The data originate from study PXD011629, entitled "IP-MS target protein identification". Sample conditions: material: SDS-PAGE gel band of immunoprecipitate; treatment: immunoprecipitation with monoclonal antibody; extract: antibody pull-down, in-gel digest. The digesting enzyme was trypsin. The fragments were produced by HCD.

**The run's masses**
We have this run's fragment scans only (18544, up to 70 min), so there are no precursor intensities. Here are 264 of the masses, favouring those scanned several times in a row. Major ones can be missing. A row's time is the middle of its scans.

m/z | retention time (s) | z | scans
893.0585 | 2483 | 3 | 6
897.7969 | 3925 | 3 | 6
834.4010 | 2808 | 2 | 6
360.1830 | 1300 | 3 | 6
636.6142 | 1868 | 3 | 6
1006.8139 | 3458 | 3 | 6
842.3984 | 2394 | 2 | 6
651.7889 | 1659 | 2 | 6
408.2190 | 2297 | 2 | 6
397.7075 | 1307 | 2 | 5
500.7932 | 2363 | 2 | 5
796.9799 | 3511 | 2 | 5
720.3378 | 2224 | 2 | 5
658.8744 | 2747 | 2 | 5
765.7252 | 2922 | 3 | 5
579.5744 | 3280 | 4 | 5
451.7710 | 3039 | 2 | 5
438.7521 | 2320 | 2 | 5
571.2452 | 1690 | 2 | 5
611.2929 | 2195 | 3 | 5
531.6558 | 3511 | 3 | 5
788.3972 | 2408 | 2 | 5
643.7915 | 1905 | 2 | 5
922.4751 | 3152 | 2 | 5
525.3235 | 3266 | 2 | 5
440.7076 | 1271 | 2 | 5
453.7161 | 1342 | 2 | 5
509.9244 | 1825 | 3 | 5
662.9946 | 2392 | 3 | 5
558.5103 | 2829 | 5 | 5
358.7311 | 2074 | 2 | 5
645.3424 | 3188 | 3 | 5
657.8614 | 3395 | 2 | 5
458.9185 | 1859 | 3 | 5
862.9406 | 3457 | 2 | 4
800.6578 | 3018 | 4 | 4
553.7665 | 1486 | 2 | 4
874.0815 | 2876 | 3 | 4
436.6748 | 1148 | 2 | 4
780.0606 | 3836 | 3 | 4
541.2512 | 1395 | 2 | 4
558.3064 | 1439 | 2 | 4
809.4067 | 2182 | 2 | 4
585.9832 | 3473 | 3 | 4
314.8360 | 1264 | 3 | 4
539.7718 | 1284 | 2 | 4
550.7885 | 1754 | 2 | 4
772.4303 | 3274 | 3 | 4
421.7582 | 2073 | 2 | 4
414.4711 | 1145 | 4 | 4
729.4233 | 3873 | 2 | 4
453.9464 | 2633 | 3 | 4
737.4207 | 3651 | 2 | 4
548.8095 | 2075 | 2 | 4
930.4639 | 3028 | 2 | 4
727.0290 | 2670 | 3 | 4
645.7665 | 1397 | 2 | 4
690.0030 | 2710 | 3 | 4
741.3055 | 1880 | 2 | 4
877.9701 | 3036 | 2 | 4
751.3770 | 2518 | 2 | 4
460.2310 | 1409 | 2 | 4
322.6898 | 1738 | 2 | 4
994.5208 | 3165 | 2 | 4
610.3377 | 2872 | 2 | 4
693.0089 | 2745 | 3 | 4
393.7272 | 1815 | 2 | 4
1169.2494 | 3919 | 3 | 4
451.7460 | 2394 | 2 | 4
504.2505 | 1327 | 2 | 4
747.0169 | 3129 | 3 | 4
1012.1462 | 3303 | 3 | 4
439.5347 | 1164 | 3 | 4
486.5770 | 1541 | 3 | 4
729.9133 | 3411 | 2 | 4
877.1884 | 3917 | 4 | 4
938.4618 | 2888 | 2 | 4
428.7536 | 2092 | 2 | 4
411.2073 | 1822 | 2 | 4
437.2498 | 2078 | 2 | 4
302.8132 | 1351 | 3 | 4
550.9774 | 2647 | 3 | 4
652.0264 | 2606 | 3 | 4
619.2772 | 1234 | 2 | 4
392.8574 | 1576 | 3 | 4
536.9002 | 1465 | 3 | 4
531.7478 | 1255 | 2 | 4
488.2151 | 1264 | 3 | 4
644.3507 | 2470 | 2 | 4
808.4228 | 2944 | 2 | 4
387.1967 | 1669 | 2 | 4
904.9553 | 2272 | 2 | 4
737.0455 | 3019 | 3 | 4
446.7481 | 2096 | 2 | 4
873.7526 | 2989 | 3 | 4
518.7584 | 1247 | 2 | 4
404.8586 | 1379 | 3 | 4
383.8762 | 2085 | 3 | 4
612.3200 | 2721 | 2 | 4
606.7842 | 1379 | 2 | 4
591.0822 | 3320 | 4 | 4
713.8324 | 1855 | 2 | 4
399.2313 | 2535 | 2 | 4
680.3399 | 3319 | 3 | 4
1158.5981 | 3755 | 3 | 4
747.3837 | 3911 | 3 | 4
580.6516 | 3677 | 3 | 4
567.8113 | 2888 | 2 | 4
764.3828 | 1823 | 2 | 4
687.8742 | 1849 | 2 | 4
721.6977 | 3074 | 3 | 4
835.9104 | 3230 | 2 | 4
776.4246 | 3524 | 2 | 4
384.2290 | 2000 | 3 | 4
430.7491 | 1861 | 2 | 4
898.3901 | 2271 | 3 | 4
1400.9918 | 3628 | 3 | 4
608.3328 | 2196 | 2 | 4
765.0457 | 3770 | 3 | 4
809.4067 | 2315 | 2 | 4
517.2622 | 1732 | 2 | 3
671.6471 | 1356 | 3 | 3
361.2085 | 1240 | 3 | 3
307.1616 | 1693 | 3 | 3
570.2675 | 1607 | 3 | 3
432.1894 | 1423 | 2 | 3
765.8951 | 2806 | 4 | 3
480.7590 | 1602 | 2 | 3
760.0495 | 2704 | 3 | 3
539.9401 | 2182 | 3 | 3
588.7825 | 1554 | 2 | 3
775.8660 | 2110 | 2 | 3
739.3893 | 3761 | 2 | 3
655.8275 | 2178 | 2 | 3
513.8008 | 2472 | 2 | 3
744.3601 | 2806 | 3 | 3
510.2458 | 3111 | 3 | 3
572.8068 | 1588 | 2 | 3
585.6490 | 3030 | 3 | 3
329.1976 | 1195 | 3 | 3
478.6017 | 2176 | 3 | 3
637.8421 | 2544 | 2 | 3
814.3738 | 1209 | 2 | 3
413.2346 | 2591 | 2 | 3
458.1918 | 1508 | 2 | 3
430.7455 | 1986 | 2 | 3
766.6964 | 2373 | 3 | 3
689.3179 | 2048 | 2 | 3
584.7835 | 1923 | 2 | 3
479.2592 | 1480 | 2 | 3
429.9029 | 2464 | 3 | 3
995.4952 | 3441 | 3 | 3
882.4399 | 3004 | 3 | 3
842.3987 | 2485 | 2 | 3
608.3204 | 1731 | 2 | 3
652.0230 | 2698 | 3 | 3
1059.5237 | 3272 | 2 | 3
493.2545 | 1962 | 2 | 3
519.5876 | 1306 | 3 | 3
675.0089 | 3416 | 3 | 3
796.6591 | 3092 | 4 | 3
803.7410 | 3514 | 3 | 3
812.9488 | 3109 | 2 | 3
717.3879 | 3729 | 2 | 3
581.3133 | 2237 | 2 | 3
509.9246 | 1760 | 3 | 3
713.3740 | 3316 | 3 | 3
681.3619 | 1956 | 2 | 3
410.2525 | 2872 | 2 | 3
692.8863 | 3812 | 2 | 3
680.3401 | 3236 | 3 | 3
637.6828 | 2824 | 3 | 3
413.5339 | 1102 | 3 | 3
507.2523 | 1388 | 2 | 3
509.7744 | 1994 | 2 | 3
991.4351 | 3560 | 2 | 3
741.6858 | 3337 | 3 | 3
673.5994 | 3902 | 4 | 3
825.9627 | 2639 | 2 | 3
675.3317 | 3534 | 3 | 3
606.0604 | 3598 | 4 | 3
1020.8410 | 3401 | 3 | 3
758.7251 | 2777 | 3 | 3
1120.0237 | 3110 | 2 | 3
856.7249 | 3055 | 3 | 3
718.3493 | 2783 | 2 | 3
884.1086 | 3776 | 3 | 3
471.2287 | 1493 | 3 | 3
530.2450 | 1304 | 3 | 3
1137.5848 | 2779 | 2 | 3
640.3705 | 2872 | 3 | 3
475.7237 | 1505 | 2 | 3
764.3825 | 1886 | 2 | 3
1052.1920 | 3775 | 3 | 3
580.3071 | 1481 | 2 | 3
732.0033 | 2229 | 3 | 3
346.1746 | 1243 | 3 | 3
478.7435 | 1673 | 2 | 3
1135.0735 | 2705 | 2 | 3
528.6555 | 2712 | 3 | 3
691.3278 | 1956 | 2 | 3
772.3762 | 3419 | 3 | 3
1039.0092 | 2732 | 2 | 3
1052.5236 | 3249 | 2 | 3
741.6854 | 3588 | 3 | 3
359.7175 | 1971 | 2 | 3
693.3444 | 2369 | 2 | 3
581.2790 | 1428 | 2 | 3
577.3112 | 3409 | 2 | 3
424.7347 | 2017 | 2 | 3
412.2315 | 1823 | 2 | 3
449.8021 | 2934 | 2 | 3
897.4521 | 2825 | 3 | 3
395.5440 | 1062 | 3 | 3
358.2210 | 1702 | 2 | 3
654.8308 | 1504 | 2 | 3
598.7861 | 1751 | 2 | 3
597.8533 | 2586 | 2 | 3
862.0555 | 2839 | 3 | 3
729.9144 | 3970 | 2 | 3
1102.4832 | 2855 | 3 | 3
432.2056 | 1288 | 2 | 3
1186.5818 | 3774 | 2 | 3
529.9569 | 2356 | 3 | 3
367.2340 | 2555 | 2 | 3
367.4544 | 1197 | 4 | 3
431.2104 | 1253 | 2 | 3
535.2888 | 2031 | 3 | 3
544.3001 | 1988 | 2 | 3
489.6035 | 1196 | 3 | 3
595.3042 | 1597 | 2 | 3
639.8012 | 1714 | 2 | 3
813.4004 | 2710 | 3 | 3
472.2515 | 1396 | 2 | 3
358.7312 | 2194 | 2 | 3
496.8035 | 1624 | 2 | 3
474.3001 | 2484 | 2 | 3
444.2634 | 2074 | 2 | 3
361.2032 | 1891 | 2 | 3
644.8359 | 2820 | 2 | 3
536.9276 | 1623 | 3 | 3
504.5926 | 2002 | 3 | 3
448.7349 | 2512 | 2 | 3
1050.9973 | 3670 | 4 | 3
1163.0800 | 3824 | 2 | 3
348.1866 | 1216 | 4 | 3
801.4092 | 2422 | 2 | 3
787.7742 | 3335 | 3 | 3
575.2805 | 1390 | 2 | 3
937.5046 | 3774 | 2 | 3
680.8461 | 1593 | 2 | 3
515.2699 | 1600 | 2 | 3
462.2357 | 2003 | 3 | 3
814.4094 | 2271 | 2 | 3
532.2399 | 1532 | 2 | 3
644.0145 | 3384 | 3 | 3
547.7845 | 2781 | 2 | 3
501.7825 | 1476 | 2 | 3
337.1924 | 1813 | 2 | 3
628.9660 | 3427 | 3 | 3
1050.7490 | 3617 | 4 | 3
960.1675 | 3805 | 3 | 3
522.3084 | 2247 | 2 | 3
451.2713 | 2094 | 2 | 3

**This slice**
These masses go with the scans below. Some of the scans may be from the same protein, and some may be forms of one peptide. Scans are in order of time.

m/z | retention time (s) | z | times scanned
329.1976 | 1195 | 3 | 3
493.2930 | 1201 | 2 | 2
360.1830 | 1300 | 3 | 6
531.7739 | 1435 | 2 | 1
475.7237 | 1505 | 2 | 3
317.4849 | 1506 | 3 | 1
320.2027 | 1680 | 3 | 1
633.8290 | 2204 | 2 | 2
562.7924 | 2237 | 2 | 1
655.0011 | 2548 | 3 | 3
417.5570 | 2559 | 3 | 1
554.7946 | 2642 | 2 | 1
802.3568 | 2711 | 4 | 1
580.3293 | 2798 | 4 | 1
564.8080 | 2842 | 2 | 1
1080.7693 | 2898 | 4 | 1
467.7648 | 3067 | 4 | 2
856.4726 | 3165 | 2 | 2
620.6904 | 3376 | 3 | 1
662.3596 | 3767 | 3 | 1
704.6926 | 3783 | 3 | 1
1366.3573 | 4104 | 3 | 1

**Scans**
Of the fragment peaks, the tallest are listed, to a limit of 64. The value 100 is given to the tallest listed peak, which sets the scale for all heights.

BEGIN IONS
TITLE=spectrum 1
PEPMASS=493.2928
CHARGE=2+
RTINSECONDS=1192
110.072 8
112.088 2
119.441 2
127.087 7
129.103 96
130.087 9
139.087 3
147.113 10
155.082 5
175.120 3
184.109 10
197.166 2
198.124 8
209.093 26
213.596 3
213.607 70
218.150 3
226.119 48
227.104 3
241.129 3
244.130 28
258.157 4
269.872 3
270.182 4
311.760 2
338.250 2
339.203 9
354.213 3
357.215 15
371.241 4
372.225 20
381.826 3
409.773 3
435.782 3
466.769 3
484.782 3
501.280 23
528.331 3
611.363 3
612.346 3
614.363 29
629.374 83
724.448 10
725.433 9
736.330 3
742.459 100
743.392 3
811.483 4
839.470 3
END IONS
Identified fragments: 147.113 is y1 +K | 218.150 is y2 +A | 372.225 is y4 +PG | 528.331 is y5 +R | 629.374 is y6 +T | 742.459 is y7 +I | 435.782 is y8++ +K | 244.130 is b2 +DK | 357.215 is b3 +I | 614.363 is b5 +TR | 839.470 is b8 +PGA | 129.103 is y1-H2O | 130.087 is y1-NH3 | 354.213 is y4-H2O | 611.363 is y6-H2O | 612.346 is y6-NH3 | 724.448 is y7-H2O | 725.433 is y7-NH3 | 226.119 is b2-H2O | 227.104 is b2-NH3 | 339.203 is b3-H2O | 811.483 is a8 | 484.782 is p-NH3++ | 127.087 is int PG-CO | 155.082 is int PG | 258.157 is int TR | 371.241 is int ITR | 112.088 is immonium R-NH3
Assignment: DKITRPGAK
Certainty: firm, 99%
Source protein: DnaJ homolog subfamily B member 11 (DNAJB11, Q9UBS4, Homo sapiens)

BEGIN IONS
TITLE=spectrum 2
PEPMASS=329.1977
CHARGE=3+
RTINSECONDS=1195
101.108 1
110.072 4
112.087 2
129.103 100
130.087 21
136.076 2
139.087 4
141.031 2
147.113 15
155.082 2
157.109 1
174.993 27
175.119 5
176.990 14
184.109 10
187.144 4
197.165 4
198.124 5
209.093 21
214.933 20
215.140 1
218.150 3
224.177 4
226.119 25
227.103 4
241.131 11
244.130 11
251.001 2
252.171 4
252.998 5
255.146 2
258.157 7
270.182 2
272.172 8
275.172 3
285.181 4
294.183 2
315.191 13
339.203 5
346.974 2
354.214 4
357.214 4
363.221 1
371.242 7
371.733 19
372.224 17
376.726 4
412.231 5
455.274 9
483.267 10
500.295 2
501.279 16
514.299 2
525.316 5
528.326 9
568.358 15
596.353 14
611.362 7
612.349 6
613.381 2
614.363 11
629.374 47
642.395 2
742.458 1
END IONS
The same neutral mass as scan 1, at another charge and at about the same time. Shared peaks include scan 1's b3, b5, y1, y2, y4, y5, y6 and y7.
Identified fragments: 147.113 is y1 +K | 218.150 is y2 +A | 275.172 is y3 +G | 372.224 is y4 +P | 528.326 is y5 +R | 629.374 is y6 +T | 315.191 is y6++ | 742.458 is y7 +I | 371.733 is y7++ | 244.130 is b2 +DK | 357.214 is b3 +I | 614.363 is b5 +TR | 129.103 is y1-H2O | 130.087 is y1-NH3 | 354.214 is y4-H2O | 611.362 is y6-H2O | 612.349 is y6-NH3 | 363.221 is y7-NH3++ | 226.119 is b2-H2O | 227.103 is b2-NH3 | 339.203 is b3-H2O | 596.353 is b5-H2O | 371.242 is int ITR | 412.231 is int TRPG | 101.108 is immonium K | 112.087 is immonium R-NH3
Assignment: DKITRPGAK
Certainty: firm, 99%
Source protein: DnaJ homolog subfamily B member 11 (DNAJB11, Q9UBS4, Homo sapiens)

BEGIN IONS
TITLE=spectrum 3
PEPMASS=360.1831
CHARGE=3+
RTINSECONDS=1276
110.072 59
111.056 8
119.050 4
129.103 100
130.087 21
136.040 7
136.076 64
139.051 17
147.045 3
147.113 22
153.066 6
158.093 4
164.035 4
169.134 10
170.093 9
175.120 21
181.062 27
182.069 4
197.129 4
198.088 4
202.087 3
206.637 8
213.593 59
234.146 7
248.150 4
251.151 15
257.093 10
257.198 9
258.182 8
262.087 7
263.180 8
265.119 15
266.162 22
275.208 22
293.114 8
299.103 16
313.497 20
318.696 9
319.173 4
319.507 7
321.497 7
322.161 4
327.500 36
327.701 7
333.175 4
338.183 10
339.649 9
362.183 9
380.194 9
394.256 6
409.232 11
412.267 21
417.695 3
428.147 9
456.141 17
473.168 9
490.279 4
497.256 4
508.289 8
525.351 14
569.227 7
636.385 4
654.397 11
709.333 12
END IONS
Identified fragments: 147.113 is y1 +K | 275.208 is y2 +K | 412.267 is y3 +H | 206.637 is y3++ | 525.351 is y4 +L | 263.180 is y4++ | 654.397 is y5 +E | 327.701 is y5++ | 409.232 is y6++ +Y | 262.087 is b2 +NM(ox) | 129.103 is y1-H2O | 130.087 is y1-NH3 | 257.198 is y2-H2O | 258.182 is y2-NH3 | 394.256 is y3-H2O | 636.385 is y5-H2O | 318.696 is y5-H2O++ | 198.088 is b2-CH4SO | 362.183 is int ELH-H2O | 380.194 is int ELH | 508.289 is int ELHK | 110.072 is immonium H | 136.076 is immonium Y
Assignment: NM(ox)YELHKK
Certainty: firm, 99%
Source protein: Eukaryotic translation initiation factor 3 subunit F (EIF3F, O00303, Homo sapiens)

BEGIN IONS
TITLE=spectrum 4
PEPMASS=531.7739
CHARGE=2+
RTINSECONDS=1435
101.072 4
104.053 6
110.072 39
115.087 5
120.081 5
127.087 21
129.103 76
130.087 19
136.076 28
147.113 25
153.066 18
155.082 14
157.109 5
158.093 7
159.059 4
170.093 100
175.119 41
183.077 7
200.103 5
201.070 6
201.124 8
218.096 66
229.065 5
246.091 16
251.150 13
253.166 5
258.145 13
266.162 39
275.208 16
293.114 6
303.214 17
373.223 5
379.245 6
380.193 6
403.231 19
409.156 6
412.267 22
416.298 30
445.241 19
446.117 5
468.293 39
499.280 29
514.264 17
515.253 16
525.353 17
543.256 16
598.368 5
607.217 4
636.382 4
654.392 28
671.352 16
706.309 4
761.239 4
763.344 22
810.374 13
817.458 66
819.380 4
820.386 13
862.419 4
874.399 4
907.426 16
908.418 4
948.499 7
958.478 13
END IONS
Compared with scan 3, this peptide measures about 15.99 Da lighter. Recurring here: scan 3's y1, y2, y3, y4 and y5. Moved by the same mass: scan 3's b2 to 246.091.
Identified fragments: 147.113 is y1 +K | 275.208 is y2 +K | 412.267 is y3 +H | 525.353 is y4 +L | 654.392 is y5 +E | 817.458 is y6 +Y | 948.499 is y7 +M | 246.091 is b2 +NM | 409.156 is b3 +Y | 129.103 is y1-H2O | 130.087 is y1-NH3 | 636.382 is y5-H2O | 229.065 is b2-NH3 | 218.096 is a2 | 379.245 is int LHK | 380.193 is int ELH | 543.256 is int YELH | 104.053 is immonium M | 110.072 is immonium H | 136.076 is immonium Y
Assignment: NMYELHKK
Certainty: firm, 99%
Source protein: Eukaryotic translation initiation factor 3 subunit F (EIF3F, O00303, Homo sapiens)

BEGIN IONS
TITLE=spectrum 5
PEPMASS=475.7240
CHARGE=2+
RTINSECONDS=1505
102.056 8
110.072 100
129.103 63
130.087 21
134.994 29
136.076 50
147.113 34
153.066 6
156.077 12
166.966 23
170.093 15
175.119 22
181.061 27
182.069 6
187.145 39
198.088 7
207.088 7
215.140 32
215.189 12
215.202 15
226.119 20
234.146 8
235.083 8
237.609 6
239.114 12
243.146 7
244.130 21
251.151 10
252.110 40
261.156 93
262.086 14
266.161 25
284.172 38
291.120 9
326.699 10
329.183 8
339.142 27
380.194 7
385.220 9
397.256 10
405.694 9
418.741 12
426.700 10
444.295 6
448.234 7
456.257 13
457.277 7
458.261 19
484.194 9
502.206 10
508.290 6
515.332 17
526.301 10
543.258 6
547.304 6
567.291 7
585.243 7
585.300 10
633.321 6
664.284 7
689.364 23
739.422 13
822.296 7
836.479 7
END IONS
Relative to scan 3, the neutral mass is about 128.09 Da lighter. Shared peaks include scan 3's b2 and y1. Shifted by that mass: that scan's y3 to 284.172 (y2 here), y4 to 397.256 (y3 here), y5 to 526.301 (y4 here).
Identified fragments: 147.113 is y1 +K | 284.172 is y2 +H | 397.256 is y3 +L | 526.301 is y4 +E | 689.364 is y5 +Y | 262.086 is b2 +NM(ox) | 129.103 is y1-H2O | 130.087 is y1-NH3 | 266.161 is y2-H2O | 508.290 is y4-H2O | 198.088 is b2-CH4SO | 380.194 is int ELH | 543.258 is int YELH | 102.056 is immonium E | 110.072 is immonium H | 136.076 is immonium Y
Assignment: NM(ox)YELHK
Certainty: firm, 99%
Source protein: Eukaryotic translation initiation factor 3 subunit F (EIF3F, O00303, Homo sapiens)

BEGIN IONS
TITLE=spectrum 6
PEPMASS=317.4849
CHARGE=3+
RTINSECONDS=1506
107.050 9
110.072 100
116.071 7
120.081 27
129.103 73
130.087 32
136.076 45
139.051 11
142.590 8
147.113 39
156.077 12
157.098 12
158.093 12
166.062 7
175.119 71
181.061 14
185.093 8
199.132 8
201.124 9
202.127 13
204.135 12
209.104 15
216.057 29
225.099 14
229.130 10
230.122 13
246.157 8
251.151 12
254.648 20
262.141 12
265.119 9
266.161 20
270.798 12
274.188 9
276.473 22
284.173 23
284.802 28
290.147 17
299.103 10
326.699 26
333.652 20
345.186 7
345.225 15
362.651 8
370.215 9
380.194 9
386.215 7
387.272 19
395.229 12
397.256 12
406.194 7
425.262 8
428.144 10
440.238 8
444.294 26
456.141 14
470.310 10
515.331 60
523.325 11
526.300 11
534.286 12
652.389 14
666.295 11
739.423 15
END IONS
Same neutral mass as scan 5, at another charge and at about the same time. Recurring here: scan 5's y1, y2, y3 and y4.
Identified fragments: 147.113 is y1 +K | 284.173 is y2 +H | 142.590 is y2++ | 397.256 is y3 +L | 199.132 is y3++ | 526.300 is y4 +E | 345.186 is y5++ +Y | 129.103 is y1-H2O | 130.087 is y1-NH3 | 266.161 is y2-H2O | 254.648 is y4-H2O++ | 380.194 is int ELH | 110.072 is immonium H | 136.076 is immonium Y
Assignment: NM(ox)YELHK
Certainty: firm, 99%
Source protein: Eukaryotic translation initiation factor 3 subunit F (EIF3F, O00303, Homo sapiens)

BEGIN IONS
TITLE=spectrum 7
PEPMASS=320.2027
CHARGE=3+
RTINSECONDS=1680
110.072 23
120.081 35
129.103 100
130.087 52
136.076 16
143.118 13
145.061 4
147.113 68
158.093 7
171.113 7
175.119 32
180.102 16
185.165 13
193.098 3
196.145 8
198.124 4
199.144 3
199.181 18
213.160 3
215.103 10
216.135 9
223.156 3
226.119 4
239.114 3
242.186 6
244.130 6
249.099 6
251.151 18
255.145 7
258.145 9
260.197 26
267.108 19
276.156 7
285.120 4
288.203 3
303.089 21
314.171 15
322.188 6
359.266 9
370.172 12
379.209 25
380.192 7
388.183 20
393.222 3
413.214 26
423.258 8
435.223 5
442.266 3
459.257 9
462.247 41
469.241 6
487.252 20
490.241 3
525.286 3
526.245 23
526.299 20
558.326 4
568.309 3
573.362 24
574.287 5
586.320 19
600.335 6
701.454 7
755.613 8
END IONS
Identified fragments: 147.113 is y1 +K | 260.197 is y2 +I | 359.266 is y3 +V | 573.362 is y5 +DV | 701.454 is y6 +K | 423.258 is y8++ +GS | 171.113 is b2 +LG | 258.145 is b3 +S | 600.335 is b6 +KDV | 129.103 is y1-H2O | 130.087 is y1-NH3 | 242.186 is y2-H2O | 143.118 is a2 | 314.171 is int DVV | 388.183 is int GSKD | 442.266 is int KDVV
Assignment: LGSKDVVIK
Certainty: firm, 99%
Source protein: Succinate--CoA ligase [ADP-forming] subunit beta, mitochondrial (SUCLA2, Q9P2R7, Homo sapiens)

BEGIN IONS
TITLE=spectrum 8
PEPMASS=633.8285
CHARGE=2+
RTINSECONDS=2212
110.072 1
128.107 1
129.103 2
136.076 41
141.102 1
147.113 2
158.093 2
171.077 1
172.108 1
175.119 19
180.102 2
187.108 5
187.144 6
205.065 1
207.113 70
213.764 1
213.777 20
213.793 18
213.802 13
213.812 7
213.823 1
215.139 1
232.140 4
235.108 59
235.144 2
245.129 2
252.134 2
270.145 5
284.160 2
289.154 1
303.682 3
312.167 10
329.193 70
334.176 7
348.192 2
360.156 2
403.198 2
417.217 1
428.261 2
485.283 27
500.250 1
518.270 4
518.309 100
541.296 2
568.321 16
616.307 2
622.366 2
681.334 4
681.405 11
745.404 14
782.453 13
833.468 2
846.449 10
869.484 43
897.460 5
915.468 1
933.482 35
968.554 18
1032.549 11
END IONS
Identified fragments: 175.119 is y1 +R | 232.140 is y2 +G | 329.193 is y3 +P | 428.261 is y4 +V | 485.283 is y5 +G | 745.404 is y7 +LM(ox) | 846.449 is y8 +T | 933.482 is y9 +S | 1032.549 is y10 +V | 235.108 is b2 +AY | 334.176 is b3 +V | 158.093 is y1-NH3 | 312.167 is y3-NH3 | 568.321 is y6-CH4SO | 681.405 is y7-CH4SO | 782.453 is y8-CH4SO | 869.484 is y9-CH4SO | 915.468 is y9-H2O | 968.554 is y10-CH4SO | 403.198 is b4-H2O | 207.113 is a2 | 187.108 is int VS | 187.144 is int TL-CO | 205.065 is int M(ox)G | 215.139 is int TL | 417.217 is int LM(ox)GV | 136.076 is immonium Y
Assignment: AYVSTLM(ox)GVPGR
Certainty: firm, 99%
Source protein: Eukaryotic translation initiation factor 3 subunit F (EIF3F, O00303, Homo sapiens)

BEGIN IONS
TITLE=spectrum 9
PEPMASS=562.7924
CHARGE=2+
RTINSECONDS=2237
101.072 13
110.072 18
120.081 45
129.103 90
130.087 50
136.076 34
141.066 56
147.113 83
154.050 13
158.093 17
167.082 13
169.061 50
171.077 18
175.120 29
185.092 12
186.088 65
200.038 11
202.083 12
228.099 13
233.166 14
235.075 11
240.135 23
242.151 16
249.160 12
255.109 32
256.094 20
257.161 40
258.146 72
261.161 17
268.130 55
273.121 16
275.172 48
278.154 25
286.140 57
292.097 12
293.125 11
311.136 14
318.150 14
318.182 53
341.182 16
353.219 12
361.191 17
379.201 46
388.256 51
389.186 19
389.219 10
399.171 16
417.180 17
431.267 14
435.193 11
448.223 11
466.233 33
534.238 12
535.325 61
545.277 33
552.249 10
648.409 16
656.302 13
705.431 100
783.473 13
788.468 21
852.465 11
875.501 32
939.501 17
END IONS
Identified fragments: 147.113 is y1 +K | 275.172 is y2 +Q | 388.256 is y3 +L | 535.325 is y4 +F | 648.409 is y5 +L | 705.431 is y6 +G | 353.219 is y6++ | 852.465 is y7 +M(ox) | 939.501 is y8 +S | 186.088 is b2 +AN | 273.121 is b3 +S | 129.103 is y1-H2O | 130.087 is y1-NH3 | 257.161 is y2-H2O | 258.146 is y2-NH3 | 788.468 is y7-CH4SO | 875.501 is y8-CH4SO | 169.061 is b2-NH3 | 255.109 is b3-H2O | 256.094 is b3-NH3 | 158.093 is a2 | 202.083 is int NS | 233.166 is int LF-CO | 235.075 is int SM(ox) | 242.151 is int LQ | 261.161 is int LF | 292.097 is int SM(ox)G | 318.150 is int M(ox)GL | 318.182 is int GLF | 389.219 is int FLQ | 431.267 is int GLFL | 101.072 is immonium Q | 120.081 is immonium F
Assignment: ANSM(ox)GLFLQK
Certainty: firm, 99%
Source protein: Squalene synthase (FDFT1, P37268, Homo sapiens)

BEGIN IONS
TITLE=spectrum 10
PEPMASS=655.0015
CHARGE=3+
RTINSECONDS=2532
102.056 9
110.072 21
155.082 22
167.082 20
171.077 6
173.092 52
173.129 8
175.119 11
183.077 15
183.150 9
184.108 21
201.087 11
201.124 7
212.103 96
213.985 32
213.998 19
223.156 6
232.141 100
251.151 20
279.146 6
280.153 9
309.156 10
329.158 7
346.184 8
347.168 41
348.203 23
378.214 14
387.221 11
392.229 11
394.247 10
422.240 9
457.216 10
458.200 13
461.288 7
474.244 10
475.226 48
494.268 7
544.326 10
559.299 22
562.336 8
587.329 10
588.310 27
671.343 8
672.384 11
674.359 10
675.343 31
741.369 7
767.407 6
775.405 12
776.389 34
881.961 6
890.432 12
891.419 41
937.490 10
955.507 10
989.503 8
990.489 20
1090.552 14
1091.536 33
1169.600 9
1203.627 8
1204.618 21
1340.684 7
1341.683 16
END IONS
Identified fragments: 175.119 is y1 +R | 232.141 is y2 +G | 347.168 is y3 +N(deam) | 475.226 is y4 +Q | 588.310 is y5 +L | 675.343 is y6 +S | 776.389 is y7 +T | 891.419 is y8 +D | 990.489 is y9 +V | 1091.536 is y10 +T | 1204.618 is y11 +L | 1341.683 is y12 +H | 671.343 is y12++ | 881.961 is y16++ | 201.087 is b2 +EA | 329.158 is y3-H2O | 457.216 is y4-H2O | 458.200 is y4-NH3 | 767.407 is y14-H2O++ | 183.077 is b2-H2O | 741.369 is b7-H2O | 955.507 is b9-H2O | 1169.600 is b11-H2O | 102.056 is a1 | 173.092 is a2 | 173.129 is int TV-CO | 184.108 is int PN-CO | 201.124 is int TV | 212.103 is int PN | 223.156 is int IH-CO | 251.151 is int IH | 309.156 is int PNP | 348.203 is int PIH | 422.240 is int PNPI | 461.288 is int PIHL | 559.299 is int PNPIH | 562.336 is int PIHLT | 672.384 is int PNPIHL | 110.072 is immonium H
Assignment: EAPNPIHLTVDTSLQN(deam)GR
Certainty: good, 90%
Source protein: Eukaryotic translation initiation factor 3 subunit F (EIF3F, O00303, Homo sapiens)

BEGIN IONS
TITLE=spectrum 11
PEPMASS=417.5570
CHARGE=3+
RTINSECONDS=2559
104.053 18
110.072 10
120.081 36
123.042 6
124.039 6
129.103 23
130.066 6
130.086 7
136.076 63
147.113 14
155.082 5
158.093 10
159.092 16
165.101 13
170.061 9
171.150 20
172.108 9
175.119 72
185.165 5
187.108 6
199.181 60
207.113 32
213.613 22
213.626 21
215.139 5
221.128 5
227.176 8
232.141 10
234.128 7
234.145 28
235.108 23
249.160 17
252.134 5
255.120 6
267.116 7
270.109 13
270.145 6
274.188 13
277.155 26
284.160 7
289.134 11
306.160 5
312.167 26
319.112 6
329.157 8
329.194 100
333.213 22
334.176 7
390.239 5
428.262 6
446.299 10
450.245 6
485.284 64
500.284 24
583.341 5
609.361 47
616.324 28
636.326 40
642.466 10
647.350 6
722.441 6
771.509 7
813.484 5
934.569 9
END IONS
Against scan 8, the neutral mass is about 15.99 Da lighter. The peaks in common include scan 8's b2, b3, y1, y2, y3, y4 and y5.
Identified fragments: 175.119 is y1 +R | 232.141 is y2 +G | 329.194 is y3 +P | 165.101 is y3++ | 428.262 is y4 +V | 485.284 is y5 +G | 616.324 is y6 +M | 235.108 is b2 +AY | 334.176 is b3 +V | 158.093 is y1-NH3 | 312.167 is y3-NH3 | 450.245 is y9-H2O++ | 207.113 is a2 | 155.082 is int PG | 187.108 is int VS | 215.139 is int TL | 104.053 is immonium M | 136.076 is immonium Y
Assignment: AYVSTLMGVPGR
Certainty: firm, 99%
Source protein: Eukaryotic translation initiation factor 3 subunit F (EIF3F, O00303, Homo sapiens)

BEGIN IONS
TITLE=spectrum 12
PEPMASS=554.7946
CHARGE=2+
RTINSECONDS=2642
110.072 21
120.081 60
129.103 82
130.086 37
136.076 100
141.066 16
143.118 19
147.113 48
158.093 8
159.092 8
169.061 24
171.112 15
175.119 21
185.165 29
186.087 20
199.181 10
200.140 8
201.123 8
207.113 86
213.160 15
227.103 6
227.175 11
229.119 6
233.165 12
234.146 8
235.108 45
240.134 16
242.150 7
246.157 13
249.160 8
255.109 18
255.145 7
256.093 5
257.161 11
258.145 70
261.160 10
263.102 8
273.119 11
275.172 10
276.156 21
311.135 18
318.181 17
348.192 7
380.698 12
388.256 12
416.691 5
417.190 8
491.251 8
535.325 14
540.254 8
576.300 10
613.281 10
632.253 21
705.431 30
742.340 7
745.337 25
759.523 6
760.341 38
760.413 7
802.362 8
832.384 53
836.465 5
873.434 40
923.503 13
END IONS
Against scan 9, this peptide measures about 16.00 Da lighter. The peaks in common include scan 9's b2, b3, y1, y2, y3, y4 and y6. Moved by the same mass: that scan's y7 to 836.465, y8 to 923.503.
Identified fragments: 147.113 is y1 +K | 275.172 is y2 +Q | 388.256 is y3 +L | 535.325 is y4 +F | 705.431 is y6 +GL | 836.465 is y7 +M | 923.503 is y8 +S | 186.087 is b2 +AN | 273.119 is b3 +S | 129.103 is y1-H2O | 130.086 is y1-NH3 | 257.161 is y2-H2O | 258.145 is y2-NH3 | 169.061 is b2-NH3 | 255.109 is b3-H2O | 256.093 is b3-NH3 | 158.093 is a2 | 318.181 is int GLF | 120.081 is immonium F
Assignment: ANSMGLFLQK
Certainty: firm, 99%
Source protein: Squalene synthase (FDFT1, P37268, Homo sapiens)

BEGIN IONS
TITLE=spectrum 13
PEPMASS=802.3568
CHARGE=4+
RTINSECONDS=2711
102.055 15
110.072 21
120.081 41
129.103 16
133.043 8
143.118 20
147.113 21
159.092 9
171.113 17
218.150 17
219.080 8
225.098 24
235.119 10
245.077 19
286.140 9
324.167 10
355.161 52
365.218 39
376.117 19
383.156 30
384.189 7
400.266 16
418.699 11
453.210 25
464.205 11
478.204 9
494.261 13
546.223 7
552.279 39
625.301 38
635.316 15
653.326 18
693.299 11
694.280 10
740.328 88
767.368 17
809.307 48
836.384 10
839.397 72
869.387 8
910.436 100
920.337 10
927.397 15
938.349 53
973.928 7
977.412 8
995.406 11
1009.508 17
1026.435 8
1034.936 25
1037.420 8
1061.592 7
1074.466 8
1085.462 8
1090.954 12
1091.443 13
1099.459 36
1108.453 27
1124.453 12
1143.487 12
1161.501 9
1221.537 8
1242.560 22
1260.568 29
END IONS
Identified fragments: 147.113 is y1 +K | 218.150 is y2 +A | 365.218 is y3 +F | 494.261 is y4 +E | 625.301 is y5 +M | 740.328 is y6 +D | 839.397 is y7 +V | 910.436 is y8 +A | 1009.508 is y9 +V | 973.928 is y17++ | 225.098 is b2 +HS | 324.167 is b3 +V | 453.210 is b4 +E | 552.279 is b5 +V | 653.326 is b6 +T | 767.368 is b7 +N | 384.189 is b7++ | 927.397 is b8 +C(cam) | 464.205 is b8++ | 1074.466 is b9 +F | 1161.501 is b10 +S | 1260.568 is b11 +V | 869.387 is b15++ | 1034.936 is b18++ +SED | 1099.459 is b19++ +E | 129.103 is y1-H2O | 635.316 is b6-H2O | 1143.487 is b10-H2O | 1242.560 is b11-H2O | 1090.954 is b19-NH3++ | 143.118 is int VA-CO | 171.113 is int VA | 235.119 is int PH | 245.077 is int ED | 286.140 is int AVD | 376.117 is int DME | 478.204 is int PHNE | 694.280 is int PHNESE | 102.055 is immonium E | 110.072 is immonium H | 120.081 is immonium F | 133.043 is immonium C(cam)
Assignment: HSVEVTNC(cam)FSVPHNESEDEVAVDMEFAK
Certainty: firm, 99%
Source protein: Eukaryotic translation initiation factor 3 subunit F (EIF3F, O00303, Homo sapiens)

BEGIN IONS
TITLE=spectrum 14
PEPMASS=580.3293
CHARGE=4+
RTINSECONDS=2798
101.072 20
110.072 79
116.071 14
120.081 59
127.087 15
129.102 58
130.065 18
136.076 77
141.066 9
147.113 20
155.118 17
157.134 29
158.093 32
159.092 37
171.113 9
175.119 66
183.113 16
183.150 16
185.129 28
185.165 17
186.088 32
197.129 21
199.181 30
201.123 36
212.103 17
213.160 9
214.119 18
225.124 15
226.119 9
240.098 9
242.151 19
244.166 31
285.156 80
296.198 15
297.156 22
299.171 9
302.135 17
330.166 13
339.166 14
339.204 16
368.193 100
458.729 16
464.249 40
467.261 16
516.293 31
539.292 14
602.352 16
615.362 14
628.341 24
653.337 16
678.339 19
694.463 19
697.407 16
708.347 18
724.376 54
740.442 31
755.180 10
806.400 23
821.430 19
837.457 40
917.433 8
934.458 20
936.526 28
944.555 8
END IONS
Identified fragments: 147.113 is y1 +K | 244.166 is y2 +P | 539.292 is y5 +GTH | 653.337 is y6 +N | 724.376 is y7 +A | 837.457 is y8 +I | 936.526 is y9 +V | 740.442 is b7 | 129.102 is y1-H2O | 299.171 is int LQG | 101.072 is immonium Q | 110.072 is immonium H | 159.092 is immonium W
Assignment: VKAALWALQGGTSVVIANGTHPK
Certainty: good, 90%
Source protein: Delta-1-pyrroline-5-carboxylate synthase (ALDH18A1, P54886, Homo sapiens)

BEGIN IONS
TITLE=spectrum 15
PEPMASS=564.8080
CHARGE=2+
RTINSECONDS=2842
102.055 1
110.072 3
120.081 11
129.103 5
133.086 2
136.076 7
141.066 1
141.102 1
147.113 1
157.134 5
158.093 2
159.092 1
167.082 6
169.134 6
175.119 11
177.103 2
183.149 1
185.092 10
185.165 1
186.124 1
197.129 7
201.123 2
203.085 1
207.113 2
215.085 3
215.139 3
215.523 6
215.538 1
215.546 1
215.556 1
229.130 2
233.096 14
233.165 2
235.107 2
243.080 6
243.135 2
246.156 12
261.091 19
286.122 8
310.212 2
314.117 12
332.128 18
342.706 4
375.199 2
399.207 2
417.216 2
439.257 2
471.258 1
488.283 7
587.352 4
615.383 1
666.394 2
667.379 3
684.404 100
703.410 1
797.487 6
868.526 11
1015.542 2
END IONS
Identified fragments: 175.119 is y1 +R | 246.156 is y2 +A | 375.199 is y3 +E | 488.283 is y4 +L | 587.352 is y5 +V | 684.404 is y6 +P | 342.706 is y6++ | 797.487 is y7 +I | 868.526 is y8 +A | 261.091 is b2 +EM | 332.128 is b3 +A | 158.093 is y1-NH3 | 229.130 is y2-NH3 | 471.258 is y4-NH3 | 666.394 is y6-H2O | 667.379 is y6-NH3 | 243.080 is b2-H2O | 314.117 is b3-H2O | 102.055 is a1 | 233.096 is a2 | 169.134 is int PV-CO | 197.129 is int PV | 203.085 is int MA | 215.139 is int LE-CO | 243.135 is int LE | 310.212 is int IPV | 439.257 is int PVLE
Assignment: EMAIPVLEAR
Certainty: firm, 99%
Source protein: Delta-1-pyrroline-5-carboxylate synthase (ALDH18A1, P54886, Homo sapiens)

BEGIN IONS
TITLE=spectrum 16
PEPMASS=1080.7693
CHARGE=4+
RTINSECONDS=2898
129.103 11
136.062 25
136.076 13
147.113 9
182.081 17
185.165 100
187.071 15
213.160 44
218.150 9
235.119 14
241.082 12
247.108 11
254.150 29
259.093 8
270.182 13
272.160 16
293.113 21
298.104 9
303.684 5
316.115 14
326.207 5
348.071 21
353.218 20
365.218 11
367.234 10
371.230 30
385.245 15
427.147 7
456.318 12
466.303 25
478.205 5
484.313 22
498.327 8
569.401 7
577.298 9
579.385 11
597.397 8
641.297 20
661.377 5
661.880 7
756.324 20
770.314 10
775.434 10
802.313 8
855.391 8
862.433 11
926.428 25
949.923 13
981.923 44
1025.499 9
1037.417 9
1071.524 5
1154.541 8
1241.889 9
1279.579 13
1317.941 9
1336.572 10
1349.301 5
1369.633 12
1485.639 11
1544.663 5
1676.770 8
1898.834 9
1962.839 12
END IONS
Identified fragments: 147.113 is y1 +K | 218.150 is y2 +A | 365.218 is y3 +F | 641.297 is y5 +M(ox)E | 756.324 is y6 +D | 855.391 is y7 +V | 926.428 is y8 +A | 1025.499 is y9 +V | 1154.541 is y10 +E | 1485.639 is y13 +SED | 1962.839 is y17 | 981.923 is y17++ | 1369.633 is y37+++ | 213.160 is b2 +VI | 270.182 is b3 +G | 371.230 is b4 +T | 484.313 is b5 +L | 597.397 is b6 +L | 661.377 is b13++ | 775.434 is b15++ +VE | 129.103 is y1-H2O | 577.298 is y5-CH4SO | 862.433 is y8-CH4SO | 1898.834 is y17-CH4SO | 949.923 is y17-CH4SO++ | 353.218 is b4-H2O | 466.303 is b5-H2O | 579.385 is b6-H2O | 185.165 is a2 | 456.318 is a5 | 569.401 is a6 | 235.119 is int PH | 254.150 is int IGT-H2O | 272.160 is int IGT | 385.245 is int IGTL | 478.205 is int PHNE | 661.880 is b13++ M+1
Assignment: VIGTLLGTVDKHSVEVTNC(cam)FSVPHNESEDEVAVDM(ox)EFAK as its M+1 isotope
Certainty: good, 85%
Source protein: Eukaryotic translation initiation factor 3 subunit F (EIF3F, O00303, Homo sapiens)

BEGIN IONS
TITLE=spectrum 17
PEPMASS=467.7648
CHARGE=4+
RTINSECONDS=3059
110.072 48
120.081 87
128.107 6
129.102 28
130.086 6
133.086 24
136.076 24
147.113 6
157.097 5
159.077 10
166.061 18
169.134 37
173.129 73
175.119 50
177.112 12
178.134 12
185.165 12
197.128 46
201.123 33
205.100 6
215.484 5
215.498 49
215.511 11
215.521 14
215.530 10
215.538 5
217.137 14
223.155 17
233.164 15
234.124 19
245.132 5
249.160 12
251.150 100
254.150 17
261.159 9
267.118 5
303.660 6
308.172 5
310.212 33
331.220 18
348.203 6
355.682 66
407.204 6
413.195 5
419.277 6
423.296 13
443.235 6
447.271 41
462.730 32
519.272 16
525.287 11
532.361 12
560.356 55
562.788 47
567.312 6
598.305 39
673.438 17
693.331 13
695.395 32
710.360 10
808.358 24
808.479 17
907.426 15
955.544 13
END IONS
Identified fragments: 175.119 is y1 +R | 331.220 is y2 +R | 710.360 is y5 +SYE | 355.682 is y5++ | 413.195 is y6++ +D | 462.730 is y7++ +V | 519.272 is y8++ +I | 562.788 is y9++ +S | 598.305 is y10++ +A | 251.150 is b2 +LH | 348.203 is b3 +P | 447.271 is b4 +V | 560.356 is b5 +I | 673.438 is b6 +L | 443.235 is y3-NH3 | 693.331 is y5-NH3 | 808.358 is y6-NH3 | 907.426 is y7-NH3 | 223.155 is a2 | 419.277 is a4 | 532.361 is a5 | 159.077 is int AS | 169.134 is int PV-CO | 173.129 is int SI-CO | 197.128 is int PV | 201.123 is int SI | 310.212 is int PVI | 423.296 is int PVIL | 110.072 is immonium H | 136.076 is immonium Y
Assignment: LHPVILASIVDSYERR
Certainty: firm, 99%
Source protein: Eukaryotic translation initiation factor 3 subunit F (EIF3F, O00303, Homo sapiens)

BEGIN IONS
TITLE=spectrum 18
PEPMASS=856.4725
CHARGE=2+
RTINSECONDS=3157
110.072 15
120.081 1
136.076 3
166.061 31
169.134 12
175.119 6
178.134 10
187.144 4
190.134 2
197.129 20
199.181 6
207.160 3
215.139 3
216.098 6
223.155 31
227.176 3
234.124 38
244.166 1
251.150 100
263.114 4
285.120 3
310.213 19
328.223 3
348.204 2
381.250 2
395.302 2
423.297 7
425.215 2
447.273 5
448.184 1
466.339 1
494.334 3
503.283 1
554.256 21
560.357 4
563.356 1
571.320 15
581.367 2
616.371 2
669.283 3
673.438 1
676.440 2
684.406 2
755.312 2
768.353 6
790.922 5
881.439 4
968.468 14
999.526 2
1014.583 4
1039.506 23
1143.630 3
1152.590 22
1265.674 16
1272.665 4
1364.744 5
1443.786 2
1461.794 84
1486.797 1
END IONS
Compared with scan 17, this peptide measures about 156.10 Da lighter. Recurring here: that scan's b2, b3, b4, b5, b6 and y1. Shifted by that mass: scan 17's y5 to 554.256 (y4 here).
Identified fragments: 175.119 is y1 +R | 554.256 is y4 +SYE | 669.283 is y5 +D | 768.353 is y6 +V | 881.439 is y7 +I | 968.468 is y8 +S | 1039.506 is y9 +A | 1152.590 is y10 +L | 1265.674 is y11 +I | 1364.744 is y12 +V | 1461.794 is y13 +P | 251.150 is b2 +LH | 348.204 is b3 +P | 447.273 is b4 +V | 560.357 is b5 +I | 673.438 is b6 +L | 1443.786 is y13-H2O | 790.922 is y14-H2O++ | 223.155 is a2 | 169.134 is int PV-CO | 197.129 is int PV | 199.181 is int IL-CO | 227.176 is int IL | 310.213 is int PVI | 423.297 is int PVIL | 494.334 is int PVILA | 581.367 is int PVILAS | 110.072 is immonium H | 136.076 is immonium Y
Assignment: LHPVILASIVDSYER
Certainty: firm, 99%
Source protein: Eukaryotic translation initiation factor 3 subunit F (EIF3F, O00303, Homo sapiens)

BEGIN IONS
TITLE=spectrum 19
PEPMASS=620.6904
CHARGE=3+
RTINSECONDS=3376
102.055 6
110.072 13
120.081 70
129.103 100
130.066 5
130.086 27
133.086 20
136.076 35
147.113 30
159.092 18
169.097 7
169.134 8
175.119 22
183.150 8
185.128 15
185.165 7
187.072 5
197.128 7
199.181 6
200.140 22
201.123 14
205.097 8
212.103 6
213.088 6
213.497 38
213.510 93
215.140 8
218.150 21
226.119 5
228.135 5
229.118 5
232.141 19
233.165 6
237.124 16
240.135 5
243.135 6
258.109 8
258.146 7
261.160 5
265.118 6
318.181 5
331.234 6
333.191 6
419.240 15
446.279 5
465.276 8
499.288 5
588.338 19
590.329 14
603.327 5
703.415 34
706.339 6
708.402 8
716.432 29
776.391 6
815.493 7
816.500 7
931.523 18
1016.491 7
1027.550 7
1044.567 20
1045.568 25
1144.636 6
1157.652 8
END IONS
Identified fragments: 147.113 is y1 +K | 218.150 is y2 +A | 331.234 is y3 +L | 588.338 is y5 +QE | 716.432 is y6 +K | 815.493 is y7 +V | 465.276 is y8++ +N | 1044.567 is y9 +D | 1157.652 is y10 +L | 333.191 is b3 +KGF | 446.279 is b4 +L | 590.329 is b6 +SG | 703.415 is b7 +L | 816.500 is b8 +L | 931.523 is b9 +D | 1045.568 is b10 +N | 1144.636 is b11 +V | 129.103 is y1-H2O | 130.086 is y1-NH3 | 200.140 is y2-H2O | 201.123 is y2-NH3 | 169.097 is b2-NH3 | 1027.550 is b10-H2O | 240.135 is int LSG-H2O | 258.146 is int LSG | 318.181 is int GFL | 499.288 is int KQEL | 102.055 is immonium E | 120.081 is immonium F
Assignment: KGFLSGLLDNVKQELAK
Certainty: firm, 99%
Source protein: Mitochondrial import inner membrane translocase subunit TIM44 (TIMM44, O43615, Homo sapiens)

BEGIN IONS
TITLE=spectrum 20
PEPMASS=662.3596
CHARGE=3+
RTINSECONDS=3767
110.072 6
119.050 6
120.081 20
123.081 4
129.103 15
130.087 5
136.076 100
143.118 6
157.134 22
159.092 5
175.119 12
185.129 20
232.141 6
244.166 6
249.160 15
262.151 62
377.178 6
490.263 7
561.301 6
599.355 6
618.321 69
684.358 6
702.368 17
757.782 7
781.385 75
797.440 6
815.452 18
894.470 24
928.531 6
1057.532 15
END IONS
Identified fragments: 175.119 is y1 +R | 262.151 is y2 +S | 377.178 is y3 +D | 490.263 is y4 +L | 561.301 is y5 +A | 618.321 is y6 +G | 781.385 is y7 +Y | 894.470 is y8 +I | 1057.532 is y9 +Y | 185.129 is b2 +IA | 702.368 is b7 | 815.452 is b8 +L | 928.531 is b9 +L | 684.358 is b7-H2O | 797.440 is b8-H2O | 157.134 is a2 | 136.076 is immonium Y
Assignment: IALTSSELLYIYGALDSR
Certainty: firm, 99%
Source protein: Poly(A) RNA polymerase, mitochondrial (MTPAP, Q9NVV4, Homo sapiens)

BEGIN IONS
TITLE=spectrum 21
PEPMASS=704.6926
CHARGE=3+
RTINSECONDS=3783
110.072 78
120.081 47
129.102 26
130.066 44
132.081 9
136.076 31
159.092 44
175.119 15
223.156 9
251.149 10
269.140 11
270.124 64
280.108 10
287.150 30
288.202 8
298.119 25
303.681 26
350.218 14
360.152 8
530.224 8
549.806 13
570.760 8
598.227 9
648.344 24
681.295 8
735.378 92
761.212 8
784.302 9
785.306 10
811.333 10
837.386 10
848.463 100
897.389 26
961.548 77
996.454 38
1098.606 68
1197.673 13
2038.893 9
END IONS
Identified fragments: 175.119 is y1 +R | 648.344 is y5 | 735.378 is y6 +S | 848.463 is y7 +I | 961.548 is y8 +L | 1098.606 is y9 +H | 549.806 is y9++ | 1197.673 is y10 +V | 298.119 is b2-NH3 | 598.227 is b5-H2O | 784.302 is b6-H2O | 897.389 is b7-H2O | 996.454 is b8-H2O | 287.150 is a2 | 223.156 is int HL-CO | 251.149 is int HL | 350.218 is int LVH | 530.224 is int DDWL | 110.072 is immonium H | 136.076 is immonium Y | 159.092 is immonium W
Assignment: QWADDWLVHLISPNVYR
Certainty: good, 90%
Source protein: Prostaglandin E synthase 2 (PTGES2, Q9H7Z7, Homo sapiens)

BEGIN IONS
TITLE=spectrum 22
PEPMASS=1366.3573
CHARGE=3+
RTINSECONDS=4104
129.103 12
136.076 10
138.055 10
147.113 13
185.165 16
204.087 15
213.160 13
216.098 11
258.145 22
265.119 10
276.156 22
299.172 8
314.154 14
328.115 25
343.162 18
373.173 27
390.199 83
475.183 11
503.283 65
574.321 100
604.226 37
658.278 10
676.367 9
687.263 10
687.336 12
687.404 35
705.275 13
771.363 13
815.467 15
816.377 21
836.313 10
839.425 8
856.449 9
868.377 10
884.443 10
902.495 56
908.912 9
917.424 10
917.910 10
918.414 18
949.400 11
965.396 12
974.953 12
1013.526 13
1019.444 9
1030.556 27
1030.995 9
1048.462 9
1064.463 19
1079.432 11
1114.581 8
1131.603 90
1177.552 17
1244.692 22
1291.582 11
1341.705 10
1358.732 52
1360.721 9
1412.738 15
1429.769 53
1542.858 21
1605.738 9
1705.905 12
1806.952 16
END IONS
Identified fragments: 147.113 is y1 +K | 276.156 is y2 +E | 390.199 is y3 +N | 503.283 is y4 +L | 574.321 is y5 +A | 687.404 is y6 +I | 815.467 is y7 +Q | 902.495 is y8 +S | 1030.556 is y9 +Q | 1131.603 is y10 +T | 1244.692 is y11 +L | 1358.732 is y12 +N | 1429.769 is y13 +A | 1542.858 is y14 +L | 1705.905 is y15 +Y | 1806.952 is y16 +T | 213.160 is b2 +IV | 687.336 is b6 | 816.377 is b7 +E | 917.424 is b8 +T | 1064.463 is b9 +M(ox) | 1177.552 is b10 +L | 1291.582 is b11 +N | 1605.738 is b14 +SNI | 129.103 is y1-H2O | 258.145 is y2-H2O | 373.173 is y3-NH3 | 1013.526 is y9-NH3 | 1114.581 is y10-NH3 | 1341.705 is y12-NH3 | 1412.738 is y13-NH3 | 185.165 is a2 | 216.098 is int QS | 265.119 is int TY | 299.172 is int LAN | 328.115 is int PDD | 343.162 is int IND | 475.183 is int PDDF | 604.226 is int PDDFE | 705.275 is int PDDFET | 136.076 is immonium Y
Assignment: IVPDDFETM(ox)LNSNINDLLMVTYLANLTQSQIALNEK
Certainty: firm, 99%
Source protein: Eukaryotic translation initiation factor 3 subunit F (EIF3F, O00303, Homo sapiens)

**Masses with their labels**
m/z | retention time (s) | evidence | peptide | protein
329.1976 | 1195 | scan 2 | DKITRPGAK | DNAJB11
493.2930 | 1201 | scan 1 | DKITRPGAK | DNAJB11
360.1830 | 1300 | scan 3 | NM(ox)YELHKK | EIF3F
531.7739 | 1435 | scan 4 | NMYELHKK | EIF3F
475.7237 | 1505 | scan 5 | NM(ox)YELHK | EIF3F
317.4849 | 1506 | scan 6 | NM(ox)YELHK | EIF3F
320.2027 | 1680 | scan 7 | LGSKDVVIK | SUCLA2
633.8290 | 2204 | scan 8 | AYVSTLM(ox)GVPGR | EIF3F
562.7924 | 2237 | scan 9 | ANSM(ox)GLFLQK | FDFT1
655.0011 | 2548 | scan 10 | EAPNPIHLTVDTSLQN(deam)GR | EIF3F
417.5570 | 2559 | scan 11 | AYVSTLMGVPGR | EIF3F
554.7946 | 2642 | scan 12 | ANSMGLFLQK | FDFT1
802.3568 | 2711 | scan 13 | HSVEVTNC(cam)FSVPHNESEDEVAVDMEFAK | EIF3F
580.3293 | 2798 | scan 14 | VKAALWALQGGTSVVIANGTHPK | ALDH18A1
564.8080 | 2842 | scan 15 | EMAIPVLEAR | ALDH18A1
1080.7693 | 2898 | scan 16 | VIGTLLGTVDKHSVEVTNC(cam)FSVPHNESEDEVAVDM(ox)EFAK as its M+1 isotope | EIF3F
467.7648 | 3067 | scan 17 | LHPVILASIVDSYERR | EIF3F
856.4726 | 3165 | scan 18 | LHPVILASIVDSYER | EIF3F
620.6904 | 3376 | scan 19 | KGFLSGLLDNVKQELAK | TIMM44
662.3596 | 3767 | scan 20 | IALTSSELLYIYGALDSR | MTPAP
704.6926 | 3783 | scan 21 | QWADDWLVHLISPNVYR | PTGES2
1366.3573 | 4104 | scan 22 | IVPDDFETM(ox)LNSNINDLLMVTYLANLTQSQIALNEK | EIF3F

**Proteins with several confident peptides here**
- Scans 3, 4, 5, 6, 8, 10, 11, 13, 16, 17, 18 and 22: 9 peptides of Eukaryotic translation initiation factor 3 subunit F (EIF3F, O00303, Homo sapiens). These scans cover residues 94-109, 116-162, 193-210, 215-226 and 318-353 of its 357 residues.
- Scans 14 and 15: 2 peptides of Delta-1-pyrroline-5-carboxylate synthase (ALDH18A1, P54886, Homo sapiens). These scans cover residues 150-159 and 312-334 of its 795 residues.